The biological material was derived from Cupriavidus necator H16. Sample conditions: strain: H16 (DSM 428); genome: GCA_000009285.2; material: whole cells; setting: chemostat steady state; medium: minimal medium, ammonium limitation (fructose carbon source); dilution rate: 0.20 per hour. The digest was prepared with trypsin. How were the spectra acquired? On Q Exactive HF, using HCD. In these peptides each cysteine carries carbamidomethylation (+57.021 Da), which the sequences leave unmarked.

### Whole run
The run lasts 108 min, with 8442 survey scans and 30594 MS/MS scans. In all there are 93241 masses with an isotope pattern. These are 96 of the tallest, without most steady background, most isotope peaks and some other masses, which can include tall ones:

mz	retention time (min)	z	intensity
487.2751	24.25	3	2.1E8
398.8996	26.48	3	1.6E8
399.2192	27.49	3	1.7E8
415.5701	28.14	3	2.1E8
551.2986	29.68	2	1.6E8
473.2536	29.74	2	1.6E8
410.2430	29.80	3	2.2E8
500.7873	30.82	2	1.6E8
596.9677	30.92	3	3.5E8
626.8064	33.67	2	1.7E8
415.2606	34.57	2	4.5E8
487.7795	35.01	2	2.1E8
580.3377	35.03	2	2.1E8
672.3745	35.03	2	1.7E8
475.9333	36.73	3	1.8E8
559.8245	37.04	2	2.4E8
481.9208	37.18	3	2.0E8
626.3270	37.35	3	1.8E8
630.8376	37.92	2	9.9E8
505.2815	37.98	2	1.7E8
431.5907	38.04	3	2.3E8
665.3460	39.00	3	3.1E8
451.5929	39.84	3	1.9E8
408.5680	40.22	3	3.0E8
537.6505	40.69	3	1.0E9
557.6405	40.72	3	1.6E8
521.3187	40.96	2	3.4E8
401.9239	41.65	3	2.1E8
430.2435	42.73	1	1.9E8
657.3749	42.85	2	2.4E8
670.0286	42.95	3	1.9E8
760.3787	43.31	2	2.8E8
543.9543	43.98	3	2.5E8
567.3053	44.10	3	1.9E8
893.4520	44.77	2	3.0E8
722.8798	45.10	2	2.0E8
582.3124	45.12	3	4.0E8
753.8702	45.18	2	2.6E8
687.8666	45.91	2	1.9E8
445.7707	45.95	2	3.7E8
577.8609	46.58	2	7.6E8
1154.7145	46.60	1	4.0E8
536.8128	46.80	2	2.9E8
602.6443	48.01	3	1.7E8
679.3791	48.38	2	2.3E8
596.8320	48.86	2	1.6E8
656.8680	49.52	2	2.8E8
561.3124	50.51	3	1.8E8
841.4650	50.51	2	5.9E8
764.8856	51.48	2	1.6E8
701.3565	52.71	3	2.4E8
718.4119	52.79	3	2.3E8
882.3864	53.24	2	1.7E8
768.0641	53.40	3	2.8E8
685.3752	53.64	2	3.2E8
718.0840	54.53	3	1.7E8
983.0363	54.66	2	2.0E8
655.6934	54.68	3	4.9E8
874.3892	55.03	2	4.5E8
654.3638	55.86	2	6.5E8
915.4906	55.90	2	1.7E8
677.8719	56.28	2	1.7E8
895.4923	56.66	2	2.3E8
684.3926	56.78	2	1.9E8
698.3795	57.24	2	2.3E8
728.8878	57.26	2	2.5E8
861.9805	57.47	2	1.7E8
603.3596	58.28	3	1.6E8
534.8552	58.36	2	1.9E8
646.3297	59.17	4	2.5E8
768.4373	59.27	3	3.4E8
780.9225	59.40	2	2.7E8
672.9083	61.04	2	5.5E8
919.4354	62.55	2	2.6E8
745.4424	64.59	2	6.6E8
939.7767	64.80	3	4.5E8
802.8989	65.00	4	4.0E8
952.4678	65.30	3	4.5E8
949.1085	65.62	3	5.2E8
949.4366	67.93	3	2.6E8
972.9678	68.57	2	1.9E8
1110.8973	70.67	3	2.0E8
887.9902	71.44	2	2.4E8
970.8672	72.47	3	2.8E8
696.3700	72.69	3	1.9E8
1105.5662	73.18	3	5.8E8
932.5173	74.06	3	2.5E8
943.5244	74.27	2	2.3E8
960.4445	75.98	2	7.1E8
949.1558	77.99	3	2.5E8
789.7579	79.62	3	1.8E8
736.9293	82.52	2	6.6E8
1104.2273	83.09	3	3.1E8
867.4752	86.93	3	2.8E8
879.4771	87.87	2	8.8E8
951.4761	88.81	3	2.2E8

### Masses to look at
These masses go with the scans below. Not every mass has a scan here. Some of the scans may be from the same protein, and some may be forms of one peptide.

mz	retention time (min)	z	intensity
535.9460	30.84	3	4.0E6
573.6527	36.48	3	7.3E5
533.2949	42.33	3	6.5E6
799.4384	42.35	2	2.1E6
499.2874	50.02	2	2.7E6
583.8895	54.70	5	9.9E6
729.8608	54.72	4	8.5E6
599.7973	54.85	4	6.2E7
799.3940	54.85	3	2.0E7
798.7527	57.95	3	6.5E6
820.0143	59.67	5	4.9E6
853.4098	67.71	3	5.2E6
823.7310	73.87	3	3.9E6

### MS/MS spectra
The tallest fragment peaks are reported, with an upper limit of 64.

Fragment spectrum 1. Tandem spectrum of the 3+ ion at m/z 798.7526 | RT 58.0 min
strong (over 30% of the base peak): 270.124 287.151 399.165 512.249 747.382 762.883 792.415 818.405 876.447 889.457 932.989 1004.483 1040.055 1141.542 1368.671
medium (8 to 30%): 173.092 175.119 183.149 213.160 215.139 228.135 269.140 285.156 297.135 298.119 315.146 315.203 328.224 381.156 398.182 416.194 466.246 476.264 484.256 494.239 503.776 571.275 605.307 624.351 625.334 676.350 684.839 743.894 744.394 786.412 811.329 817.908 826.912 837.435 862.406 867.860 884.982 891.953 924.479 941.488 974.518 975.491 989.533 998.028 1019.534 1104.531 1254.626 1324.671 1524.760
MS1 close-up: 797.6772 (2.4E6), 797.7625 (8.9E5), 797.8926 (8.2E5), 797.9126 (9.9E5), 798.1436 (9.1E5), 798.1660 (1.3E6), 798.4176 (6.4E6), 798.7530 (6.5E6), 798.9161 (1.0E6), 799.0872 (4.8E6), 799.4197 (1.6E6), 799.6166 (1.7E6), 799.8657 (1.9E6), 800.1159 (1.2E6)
Proposed peptides:
* QWTLLVQGVNLHDAAAAELMGR as its M+1 isotope: very strong, 99%
Protein: Cupin domain-containing protein (E6A55_06095, A0AAE5ZJZ9)
Fragment annotation:
175.119  y1
476.264  y4
605.307  y5
676.350  y6
747.382  y7
889.457  y9
1004.483  y10
1141.542  y11
571.275  y11^2
1254.626  y12
1368.671  y13
684.839  y13^2
1524.760  y15
762.883  y15^2
826.912  y16^2
876.447  y17^2
932.989  y18^2
989.533  y19^2
1040.055  y20^2
315.146  b2
416.194  b3
817.908  y16-H2O^2
924.479  y18-NH3^2
297.135  b2-H2O
298.119  b2-NH3
398.182  b3-H2O
399.165  b3-NH3
512.249  b4-NH3
624.351  b5-H2O
625.334  b5-NH3
743.894  b13-H2O^2
287.151  a2
792.415  p-H2O^3
213.160  int. LV
215.139  int. TL
228.135  int. VQ
285.156  int. VQG
328.224  int. TLL
744.394  b13-H2O^2+i
818.405  y16-H2O^2+i

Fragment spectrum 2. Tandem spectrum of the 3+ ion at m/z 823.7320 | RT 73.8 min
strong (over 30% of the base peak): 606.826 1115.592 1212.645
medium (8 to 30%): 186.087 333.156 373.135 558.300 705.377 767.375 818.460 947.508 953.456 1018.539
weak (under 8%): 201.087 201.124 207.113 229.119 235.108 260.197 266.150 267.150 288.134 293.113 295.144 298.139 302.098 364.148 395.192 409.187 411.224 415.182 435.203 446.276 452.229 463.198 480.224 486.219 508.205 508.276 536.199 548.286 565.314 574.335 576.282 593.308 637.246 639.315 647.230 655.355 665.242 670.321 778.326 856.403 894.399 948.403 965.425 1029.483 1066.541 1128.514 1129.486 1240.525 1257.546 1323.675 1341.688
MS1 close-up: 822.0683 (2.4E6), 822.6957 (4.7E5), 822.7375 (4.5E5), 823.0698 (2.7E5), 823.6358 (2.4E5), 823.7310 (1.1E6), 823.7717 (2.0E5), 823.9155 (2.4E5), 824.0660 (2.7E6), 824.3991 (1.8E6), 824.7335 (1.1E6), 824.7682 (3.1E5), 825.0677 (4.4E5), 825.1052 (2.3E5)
Proposed peptides:
* ANFFLN[+0.9840]GEAYEPPAELMQWLK: strong, 95%
Protein: Cupin domain-containing protein (E6A55_06095, A0AAE5ZJZ9)
Fragment annotation:
260.197  y2
446.276  y3
574.335  y4
705.377  y5
818.460  y6
947.508  y7
1018.539  y8
1115.592  y9
558.300  y9^2
1212.645  y10
606.826  y10^2
1341.688  y11
186.087  b2
333.156  b3
480.224  b4
593.308  b5
894.399  b8
1257.546  b11
1323.675  y11-H2O
463.198  b4-NH3
576.282  b5-NH3
948.403  b9-NH3
1240.525  b11-NH3
452.229  a4
565.314  a5
201.087  int. EA
201.124  int. LN[+0.9840]-CO
207.113  int. AY-CO
229.119  int. LN[+0.9840]
235.108  int. AY
266.150  int. PPA
267.150  int. FF-CO
293.113  int. YE
295.144  int. FF
298.139  int. PAE
302.098  int. N[+0.9840]GE
364.148  int. EAY
373.135  int. N[+0.9840]GEA
395.192  int. EPPA
409.187  int. NFF
411.224  int. PAEL
415.182  int. LN[+0.9840]GE
508.276  int. PPAEL
639.315  int. PPAELM
670.321  int. PAELMQ

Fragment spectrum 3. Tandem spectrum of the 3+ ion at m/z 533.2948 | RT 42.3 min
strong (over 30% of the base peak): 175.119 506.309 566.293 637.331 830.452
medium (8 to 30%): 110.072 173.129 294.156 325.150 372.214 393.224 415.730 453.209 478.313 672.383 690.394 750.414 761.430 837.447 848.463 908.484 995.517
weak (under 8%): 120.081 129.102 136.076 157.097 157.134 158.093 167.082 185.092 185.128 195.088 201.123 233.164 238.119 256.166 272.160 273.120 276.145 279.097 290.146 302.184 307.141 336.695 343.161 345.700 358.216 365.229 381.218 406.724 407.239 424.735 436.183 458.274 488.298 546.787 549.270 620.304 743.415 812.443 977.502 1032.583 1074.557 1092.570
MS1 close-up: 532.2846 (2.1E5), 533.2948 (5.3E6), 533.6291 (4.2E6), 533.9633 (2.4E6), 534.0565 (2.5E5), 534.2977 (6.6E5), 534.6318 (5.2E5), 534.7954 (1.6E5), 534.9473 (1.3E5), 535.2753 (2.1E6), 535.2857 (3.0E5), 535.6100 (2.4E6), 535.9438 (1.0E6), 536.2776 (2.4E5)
Proposed peptides:
* HGVVLPSASIALYDR: very strong, 99%
Protein: Cupin domain-containing protein (E6A55_06095, A0AAE5ZJZ9)
Fragment annotation:
175.119  y1
290.146  y2
453.209  y3
566.293  y4
637.331  y5
750.414  y6
837.447  y7
908.484  y8
995.517  y9
1092.570  y10
546.787  y10^2
195.088  b2
294.156  b3
393.224  b4
506.309  b5
302.184  b6^2
690.394  b7
345.700  b7^2
761.430  b8
381.218  b8^2
848.463  b9
424.735  b9^2
1032.583  b11
158.093  y1-NH3
273.120  y2-NH3
436.183  y3-NH3
549.270  y4-NH3
620.304  y5-NH3
977.502  y9-H2O
1074.557  y10-H2O
276.145  b3-H2O
488.298  b5-H2O
672.383  b7-H2O
336.695  b7-H2O^2
743.415  b8-H2O
372.214  b8-H2O^2
830.452  b9-H2O
415.730  b9-H2O^2
365.229  a4
478.313  a5
129.102  int. GV-CO
157.097  int. GV
157.134  int. IA-CO
167.082  int. PS-H2O
173.129  int. SI-CO
185.092  int. PS
185.128  int. IA
201.123  int. SI
256.166  int. GVV
272.160  int. ASI
279.097  int. YD
343.161  int. PSAS
110.072  imm H
136.076  imm Y

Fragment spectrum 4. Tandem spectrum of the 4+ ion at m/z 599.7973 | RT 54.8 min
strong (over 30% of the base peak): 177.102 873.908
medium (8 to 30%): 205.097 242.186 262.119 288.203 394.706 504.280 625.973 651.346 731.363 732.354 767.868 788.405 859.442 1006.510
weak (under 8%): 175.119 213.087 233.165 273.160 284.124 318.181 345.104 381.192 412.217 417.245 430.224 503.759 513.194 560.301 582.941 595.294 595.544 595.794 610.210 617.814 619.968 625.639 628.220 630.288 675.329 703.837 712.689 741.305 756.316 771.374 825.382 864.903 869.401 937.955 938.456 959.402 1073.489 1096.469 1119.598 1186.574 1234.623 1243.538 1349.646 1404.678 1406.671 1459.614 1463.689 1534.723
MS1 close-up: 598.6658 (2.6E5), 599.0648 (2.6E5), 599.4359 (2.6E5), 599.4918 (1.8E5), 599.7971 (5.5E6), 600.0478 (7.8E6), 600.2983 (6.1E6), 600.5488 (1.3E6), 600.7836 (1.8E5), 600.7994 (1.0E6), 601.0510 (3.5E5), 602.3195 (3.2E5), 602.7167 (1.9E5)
Proposed peptides:
* GFGFIKPDAGGDDLFAHFSEIR: very strong, 99%
Protein: Cold shock-like protein CspA (H16_B2579, Q0JY13)
Fragment annotation:
175.119  y1
288.203  y2
417.245  y3
504.280  y4
651.346  y5
788.405  y6
394.706  y6^2
859.442  y7
430.224  y7^2
1006.510  y8
503.759  y8^2
1119.598  y9
560.301  y9^2
1234.623  y10
617.814  y10^2
1349.646  y11
675.329  y11^2
1406.671  y12
703.837  y12^2
1463.689  y13
732.354  y13^2
1534.723  y14
767.868  y14^2
825.382  y15^2
873.908  y16^2
582.941  y16^3
937.955  y17^2
625.639  y17^3
731.363  y20^3
205.097  b2
262.119  b3
771.374  y6-NH3
630.288  b13-H2O^2
864.903  b17-NH3^2
177.102  a2
595.294  p-H2O^4
595.544  p-NH3^4
213.087  int. PD
242.186  int. IK
284.124  int. PDA
318.181  int. GFI
345.104  int. GGDD
412.217  int. KPDA
513.194  int. PDAGGD
595.794  p-NH3^4+i
625.973  y17^3+i
938.456  y17^2+i

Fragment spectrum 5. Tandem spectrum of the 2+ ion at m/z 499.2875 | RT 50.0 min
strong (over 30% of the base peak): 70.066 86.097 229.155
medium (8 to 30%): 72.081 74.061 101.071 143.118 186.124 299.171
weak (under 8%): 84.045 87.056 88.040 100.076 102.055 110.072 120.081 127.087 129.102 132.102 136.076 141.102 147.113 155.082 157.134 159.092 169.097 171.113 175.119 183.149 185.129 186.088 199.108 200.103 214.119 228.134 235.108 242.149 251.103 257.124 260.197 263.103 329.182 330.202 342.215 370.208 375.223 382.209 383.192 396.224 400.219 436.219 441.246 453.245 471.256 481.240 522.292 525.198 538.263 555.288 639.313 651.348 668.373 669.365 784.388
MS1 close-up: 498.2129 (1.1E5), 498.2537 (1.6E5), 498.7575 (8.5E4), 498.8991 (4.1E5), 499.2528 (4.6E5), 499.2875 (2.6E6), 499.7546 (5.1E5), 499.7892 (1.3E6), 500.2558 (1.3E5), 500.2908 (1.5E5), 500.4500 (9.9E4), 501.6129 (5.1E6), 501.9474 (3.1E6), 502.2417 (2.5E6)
Proposed peptides:
* GLQAANITPL: very strong, 99%
Protein: Cold shock-like protein CspA (H16_B2579, Q0JY13)
Fragment annotation:
132.102  y1
229.155  y2
330.202  y3
171.113  b2
299.171  b3
370.208  b4
441.246  b5
555.288  b6
668.373  b7
538.263  b6-NH3
651.348  b7-NH3
143.118  a2
342.215  a4
186.088  int. AN
199.108  int. TP
200.103  int. QA
228.134  int. NI
242.149  int. LQ
257.124  int. AAN
329.182  int. NIT
400.219  int. ANIT
70.066  imm P
74.061  imm T
84.045  imm Q-NH3
86.097  imm L/I
87.056  imm N
101.071  imm Q

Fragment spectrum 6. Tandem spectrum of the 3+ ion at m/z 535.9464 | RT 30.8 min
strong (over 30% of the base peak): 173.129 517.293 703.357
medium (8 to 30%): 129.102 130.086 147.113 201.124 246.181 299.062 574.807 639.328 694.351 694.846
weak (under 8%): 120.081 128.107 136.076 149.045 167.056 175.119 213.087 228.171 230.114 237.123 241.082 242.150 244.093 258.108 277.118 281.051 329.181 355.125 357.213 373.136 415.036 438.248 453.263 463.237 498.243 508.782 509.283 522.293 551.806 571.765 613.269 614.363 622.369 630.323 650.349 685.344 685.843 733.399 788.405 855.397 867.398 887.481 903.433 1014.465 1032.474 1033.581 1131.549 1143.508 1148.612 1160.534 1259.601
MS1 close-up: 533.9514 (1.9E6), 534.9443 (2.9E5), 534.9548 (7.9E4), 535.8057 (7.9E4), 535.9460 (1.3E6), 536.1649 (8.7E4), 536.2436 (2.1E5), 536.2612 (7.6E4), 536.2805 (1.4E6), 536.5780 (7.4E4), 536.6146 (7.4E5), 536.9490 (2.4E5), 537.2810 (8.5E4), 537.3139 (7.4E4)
Proposed peptides:
* SLQEN[+0.9840]QRVQFEVK: very strong, 99%
Protein: Cold shock-like protein CspA (H16_B2579, Q0JY13)
Fragment annotation:
147.113  y1
246.181  y2
522.293  y4
650.349  y5
453.263  y7^2
1033.581  y8
517.293  y8^2
1148.612  y9
574.807  y9^2
639.328  y10^2
703.357  y11^2
201.124  b2
329.181  b3
129.102  y1-H2O
130.086  y1-NH3
228.171  y2-H2O
357.213  y3-H2O
508.782  y8-NH3^2
630.323  y10-H2O^2
694.351  y11-H2O^2
694.846  y11-NH3^2
173.129  a2
230.114  int. QE-CO
242.150  int. LQ
244.093  int. N[+0.9840]Q
258.108  int. QE
277.118  int. FE
355.125  int. QEN[+0.9840]-H2O
373.136  int. QEN[+0.9840]
120.081  imm F
509.283  y8-NH3^2+i

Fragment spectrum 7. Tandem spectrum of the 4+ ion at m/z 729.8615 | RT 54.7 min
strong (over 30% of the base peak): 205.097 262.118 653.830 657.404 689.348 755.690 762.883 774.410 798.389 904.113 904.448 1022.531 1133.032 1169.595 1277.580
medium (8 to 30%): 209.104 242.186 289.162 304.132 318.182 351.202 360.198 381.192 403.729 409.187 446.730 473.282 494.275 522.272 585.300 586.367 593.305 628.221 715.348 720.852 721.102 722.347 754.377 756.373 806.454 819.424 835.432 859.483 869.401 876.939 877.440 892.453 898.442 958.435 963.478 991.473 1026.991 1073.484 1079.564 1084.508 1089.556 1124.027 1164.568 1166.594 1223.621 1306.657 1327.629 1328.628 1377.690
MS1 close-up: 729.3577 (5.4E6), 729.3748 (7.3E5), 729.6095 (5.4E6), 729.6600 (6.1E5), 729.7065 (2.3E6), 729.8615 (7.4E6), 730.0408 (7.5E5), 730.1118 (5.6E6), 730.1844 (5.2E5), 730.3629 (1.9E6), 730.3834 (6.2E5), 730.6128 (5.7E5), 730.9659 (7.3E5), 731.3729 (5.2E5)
Proposed peptides:
* GFGFIKPDAGGDDLFAHFSEIRADGFK as its M+2 isotope: very strong, 99%
Protein: Cold shock-like protein CspA (H16_B2579, Q0JY13)
Fragment annotation:
351.202  y3
806.454  y7
403.729  y7^2
1022.531  y9
1169.595  y10
585.300  y10^2
1306.657  y11
653.830  y11^2
1377.690  y12
689.348  y12^2
762.883  y13^2
819.424  y14^2
876.939  y15^2
991.473  y18^2
1026.991  y19^2
1084.508  y20^2
1133.032  y21^2
755.690  y21^3
798.389  y22^3
904.113  y25^3
205.097  b2
262.118  b3
409.187  b4
522.272  b5
1277.580  b13
754.377  y13-NH3^2
1124.027  y21-H2O^2
381.192  a4
494.275  a5
209.104  int. AH
242.186  int. IK
318.182  int. GFI
877.440  y15^2+i
904.448  y25^3+i

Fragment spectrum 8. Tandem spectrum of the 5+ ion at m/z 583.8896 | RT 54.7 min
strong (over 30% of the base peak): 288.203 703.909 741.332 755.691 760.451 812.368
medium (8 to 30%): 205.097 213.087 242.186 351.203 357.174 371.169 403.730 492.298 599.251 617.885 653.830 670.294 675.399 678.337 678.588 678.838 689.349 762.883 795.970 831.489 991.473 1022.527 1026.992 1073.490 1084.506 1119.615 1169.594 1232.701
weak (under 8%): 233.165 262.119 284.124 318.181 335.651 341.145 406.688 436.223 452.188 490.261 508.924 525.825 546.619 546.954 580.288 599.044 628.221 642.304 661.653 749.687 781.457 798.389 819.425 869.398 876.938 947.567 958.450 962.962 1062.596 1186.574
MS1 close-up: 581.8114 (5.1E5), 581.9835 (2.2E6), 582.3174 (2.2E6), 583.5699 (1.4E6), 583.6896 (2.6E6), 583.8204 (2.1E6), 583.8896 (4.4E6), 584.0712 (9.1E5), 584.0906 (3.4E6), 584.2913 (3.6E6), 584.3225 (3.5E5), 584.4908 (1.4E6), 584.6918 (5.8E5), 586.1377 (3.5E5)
Proposed peptides:
* GFGFIKPDAGGDDLFAHFSEIRADGFK as its M+1 isotope: very strong, 99%
Protein: Cold shock-like protein CspA (H16_B2579, Q0JY13)
Fragment annotation:
351.203  y3
403.730  y7^2
1022.527  y9
1169.594  y10
653.830  y11^2
436.223  y11^3
689.349  y12^2
762.883  y13^2
508.924  y13^3
819.425  y14^2
546.619  y14^3
876.938  y15^2
962.962  y17^2
642.304  y17^3
991.473  y18^2
1026.992  y19^2
1084.506  y20^2
755.691  y21^3
798.389  y22^3
205.097  b2
262.119  b3
580.288  p-NH3^5
284.124  int. PDA
318.181  int. GFI
341.145  int. PDAG
546.954  y14^3+i

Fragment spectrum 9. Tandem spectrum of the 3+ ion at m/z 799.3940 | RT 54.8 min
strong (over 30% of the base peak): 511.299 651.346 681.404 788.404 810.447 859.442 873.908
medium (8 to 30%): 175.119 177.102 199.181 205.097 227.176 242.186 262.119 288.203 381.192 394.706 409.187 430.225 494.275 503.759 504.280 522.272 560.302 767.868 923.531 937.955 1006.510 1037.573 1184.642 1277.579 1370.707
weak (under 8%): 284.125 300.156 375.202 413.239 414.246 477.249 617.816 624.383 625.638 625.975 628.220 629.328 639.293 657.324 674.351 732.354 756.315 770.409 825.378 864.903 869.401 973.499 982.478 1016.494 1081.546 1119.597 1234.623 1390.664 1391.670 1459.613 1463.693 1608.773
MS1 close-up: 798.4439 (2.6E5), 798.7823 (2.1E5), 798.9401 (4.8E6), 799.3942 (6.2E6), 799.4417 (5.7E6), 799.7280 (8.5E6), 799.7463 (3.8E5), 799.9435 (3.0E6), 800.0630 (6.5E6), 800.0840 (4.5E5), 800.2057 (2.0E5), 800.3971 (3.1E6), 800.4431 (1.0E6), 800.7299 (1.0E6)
Same neutral mass as scan 4, in a different charge state and at about the same time. The peaks in common include scan 4's y10, y10^2, y13, y13^2, y14^2, y15^2, y16^2 and y17^2.
Proposed peptides:
* GFGFIKPDAGGDDLFAHFSEIR: very strong, 99%
Protein: Cold shock-like protein CspA (H16_B2579, Q0JY13)
Fragment annotation:
175.119  y1
288.203  y2
504.280  y4
651.346  y5
788.404  y6
394.706  y6^2
859.442  y7
430.225  y7^2
1006.510  y8
503.759  y8^2
1119.597  y9
560.302  y9^2
1234.623  y10
617.816  y10^2
1463.693  y13
732.354  y13^2
767.868  y14^2
825.378  y15^2
873.908  y16^2
937.955  y17^2
205.097  b2
262.119  b3
409.187  b4
522.272  b5
1277.579  b13
639.293  b13^2
1390.664  b14
1608.773  b16
864.903  b17-NH3^2
177.102  a2
381.192  a4
494.275  a5
242.186  int. IK
284.125  int. PDA
1391.670  b14+i
Looks chimeric with: LLGEFNLEGIPPAAR, charge 2, m/z 798.94; its peaks: b2 227.176, b4 413.239, y4 414.246, y5 511.299, y6 624.383, b6 674.351, y7 681.404, y8 810.447, y9 923.531, b9 973.499, y10 1037.573, y11 1184.642, y13 1370.707

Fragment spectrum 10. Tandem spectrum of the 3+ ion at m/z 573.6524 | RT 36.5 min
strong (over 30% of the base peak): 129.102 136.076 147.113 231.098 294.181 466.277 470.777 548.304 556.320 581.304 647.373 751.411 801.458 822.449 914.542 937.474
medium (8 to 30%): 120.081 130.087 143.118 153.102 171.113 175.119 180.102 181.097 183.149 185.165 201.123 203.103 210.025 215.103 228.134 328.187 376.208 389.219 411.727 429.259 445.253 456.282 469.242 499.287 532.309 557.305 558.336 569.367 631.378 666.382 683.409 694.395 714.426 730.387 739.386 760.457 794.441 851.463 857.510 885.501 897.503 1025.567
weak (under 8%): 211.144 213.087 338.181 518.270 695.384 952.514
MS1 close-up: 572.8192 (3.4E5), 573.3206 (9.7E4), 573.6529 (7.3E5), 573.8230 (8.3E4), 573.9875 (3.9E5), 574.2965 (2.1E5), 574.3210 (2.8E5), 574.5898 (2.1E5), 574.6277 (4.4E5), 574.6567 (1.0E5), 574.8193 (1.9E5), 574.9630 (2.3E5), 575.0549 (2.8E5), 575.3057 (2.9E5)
Proposed peptides:
* KLDVLNVDAGIDYRK: very strong, 99%
Protein: ATPase (H16_A2322, Q0K9A3)
Fragment annotation:
147.113  y1
466.277  y3
581.304  y4
694.395  y5
751.411  y6
376.208  y6^2
822.449  y7
411.727  y7^2
937.474  y8
469.242  y8^2
739.386  y13^2
456.282  b4
569.367  b5
683.409  b6
897.503  b8
1025.567  b10
129.102  y1-H2O
130.087  y1-NH3
730.387  y13-H2O^2
666.382  b6-NH3
328.187  int. LDV
136.076  imm Y

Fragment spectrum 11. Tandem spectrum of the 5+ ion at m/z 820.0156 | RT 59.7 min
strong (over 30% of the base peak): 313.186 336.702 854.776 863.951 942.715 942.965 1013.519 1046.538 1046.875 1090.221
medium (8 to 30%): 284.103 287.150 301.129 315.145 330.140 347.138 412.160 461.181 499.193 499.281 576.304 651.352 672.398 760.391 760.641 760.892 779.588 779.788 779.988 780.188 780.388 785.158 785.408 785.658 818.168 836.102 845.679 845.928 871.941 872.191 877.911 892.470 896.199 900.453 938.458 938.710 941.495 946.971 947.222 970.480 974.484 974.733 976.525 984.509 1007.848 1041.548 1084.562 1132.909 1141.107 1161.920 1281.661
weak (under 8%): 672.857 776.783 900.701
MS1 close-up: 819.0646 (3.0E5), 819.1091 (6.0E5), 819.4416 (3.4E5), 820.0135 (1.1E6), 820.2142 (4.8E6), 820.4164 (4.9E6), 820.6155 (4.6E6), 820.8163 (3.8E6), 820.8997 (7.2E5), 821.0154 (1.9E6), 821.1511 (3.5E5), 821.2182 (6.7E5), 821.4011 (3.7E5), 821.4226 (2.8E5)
Proposed peptides:
* ALQWNSQMVSEFLGSHLSEPKPGVEFAEIPDMPLRR: strong, 90%
Protein: Cupin domain-containing protein (E6A55_06095, A0AAE5ZJZ9)
Fragment annotation:
672.398  y5
336.702  y5^2
499.281  y8^2
672.857  y11^2
863.951  y15^2
576.304  y15^3
976.525  y17^2
651.352  y17^3
1084.562  y19^2
1141.107  y20^2
1281.661  y23^2
854.776  y23^3
892.470  y24^3
941.495  y25^3
984.509  y26^3
1013.519  y27^3
1046.538  y28^3
1090.221  y29^3
1132.909  y30^3
1161.920  y31^3
313.186  b3
287.150  int. QW-CO
301.129  int. WN
315.145  int. QW
330.140  int. NSQ
347.138  int. SQM
461.181  int. NSQM
1046.875  y28^3+i

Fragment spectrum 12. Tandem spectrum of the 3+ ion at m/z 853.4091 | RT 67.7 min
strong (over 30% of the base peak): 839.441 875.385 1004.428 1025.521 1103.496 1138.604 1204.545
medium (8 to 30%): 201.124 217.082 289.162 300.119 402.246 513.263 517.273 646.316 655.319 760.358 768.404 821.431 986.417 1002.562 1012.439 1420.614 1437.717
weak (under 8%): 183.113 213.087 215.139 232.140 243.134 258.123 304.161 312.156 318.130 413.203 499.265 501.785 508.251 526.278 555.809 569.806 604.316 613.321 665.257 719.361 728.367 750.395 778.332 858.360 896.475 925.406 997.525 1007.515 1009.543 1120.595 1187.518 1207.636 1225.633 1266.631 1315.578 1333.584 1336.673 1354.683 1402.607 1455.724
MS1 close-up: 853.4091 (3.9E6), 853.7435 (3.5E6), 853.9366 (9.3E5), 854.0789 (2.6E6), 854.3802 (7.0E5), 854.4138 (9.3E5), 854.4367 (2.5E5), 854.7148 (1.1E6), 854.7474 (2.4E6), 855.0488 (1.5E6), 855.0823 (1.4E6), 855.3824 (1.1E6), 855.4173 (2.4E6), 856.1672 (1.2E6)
Proposed peptides:
* ELAGHFLAWLSETVEDNEDLGGR: very strong, 99%
Protein: Cupin domain-containing protein (E6A55_06095, A0AAE5ZJZ9)
Fragment annotation:
232.140  y2
289.162  y3
402.246  y4
517.273  y5
646.316  y6
760.358  y7
875.385  y8
1004.428  y9
1103.496  y10
1204.545  y11
1333.584  y12
1420.614  y13
243.134  b2
508.251  b5
655.319  b6
768.404  b7
839.441  b8
1025.521  b9
513.263  b9^2
1138.604  b10
569.806  b10^2
1225.633  b11
613.321  b11^2
1354.683  b12
1455.724  b13
728.367  b13^2
499.265  y5-H2O
858.360  y8-NH3
986.417  y9-H2O
1187.518  y11-NH3
1315.578  y12-H2O
1402.607  y13-H2O
750.395  b7-H2O
821.431  b8-H2O
1007.515  b9-H2O
1120.595  b10-H2O
1207.636  b11-H2O
604.316  b11-H2O^2
1336.673  b12-H2O
1437.717  b13-H2O
719.361  b13-H2O^2
215.139  a2
997.525  a9
183.113  int. LS-H2O
201.124  int. LS
217.082  int. SE
258.123  int. AW
300.119  int. SET-H2O
318.130  int. SET

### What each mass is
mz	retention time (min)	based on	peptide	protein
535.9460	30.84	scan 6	SLQEN[+0.9840]QRVQFEVK	Cold shock-like protein CspA (Q0JY13)
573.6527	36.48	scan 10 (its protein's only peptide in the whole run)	KLDVLNVDAGIDYRK	ATPase (Q0K9A3) (rests on one peptide)
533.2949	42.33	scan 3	HGVVLPSASIALYDR	Cupin domain-containing protein (A0AAE5ZJZ9)
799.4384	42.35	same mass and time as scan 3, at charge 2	HGVVLPSASIALYDR	Cupin domain-containing protein (A0AAE5ZJZ9)
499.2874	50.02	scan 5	GLQAANITPL	Cold shock-like protein CspA (Q0JY13)
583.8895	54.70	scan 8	GFGFIKPDAGGDDLFAHFSEIRADGFK as its M+1 isotope	Cold shock-like protein CspA (Q0JY13)
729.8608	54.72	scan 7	GFGFIKPDAGGDDLFAHFSEIRADGFK as its M+2 isotope	Cold shock-like protein CspA (Q0JY13)
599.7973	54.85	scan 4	GFGFIKPDAGGDDLFAHFSEIR	Cold shock-like protein CspA (Q0JY13)
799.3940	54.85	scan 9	GFGFIKPDAGGDDLFAHFSEIR	Cold shock-like protein CspA (Q0JY13)
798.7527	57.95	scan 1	QWTLLVQGVNLHDAAAAELMGR as its M+1 isotope	Cupin domain-containing protein (A0AAE5ZJZ9)
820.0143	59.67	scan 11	ALQWNSQMVSEFLGSHLSEPKPGVEFAEIPDMPLRR	Cupin domain-containing protein (A0AAE5ZJZ9)
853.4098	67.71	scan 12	ELAGHFLAWLSETVEDNEDLGGR	Cupin domain-containing protein (A0AAE5ZJZ9)
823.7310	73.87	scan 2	ANFFLN[+0.9840]GEAYEPPAELMQWLK	Cupin domain-containing protein (A0AAE5ZJZ9)

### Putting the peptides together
- Scans 1, 2, 3, 11 and 12: 5 peptides of Cupin domain-containing protein (E6A55_06095, A0AAE5ZJZ9). These scans cover residues 74-95, 204-226, 255-290 and 298-333 of its 374 residues.
- Scans 4, 5, 6, 7, 8 and 9: 4 peptides of Cold shock-like protein CspA (H16_B2579, Q0JY13). These scans cover residues 31-70 and 75-84 of its 98 residues.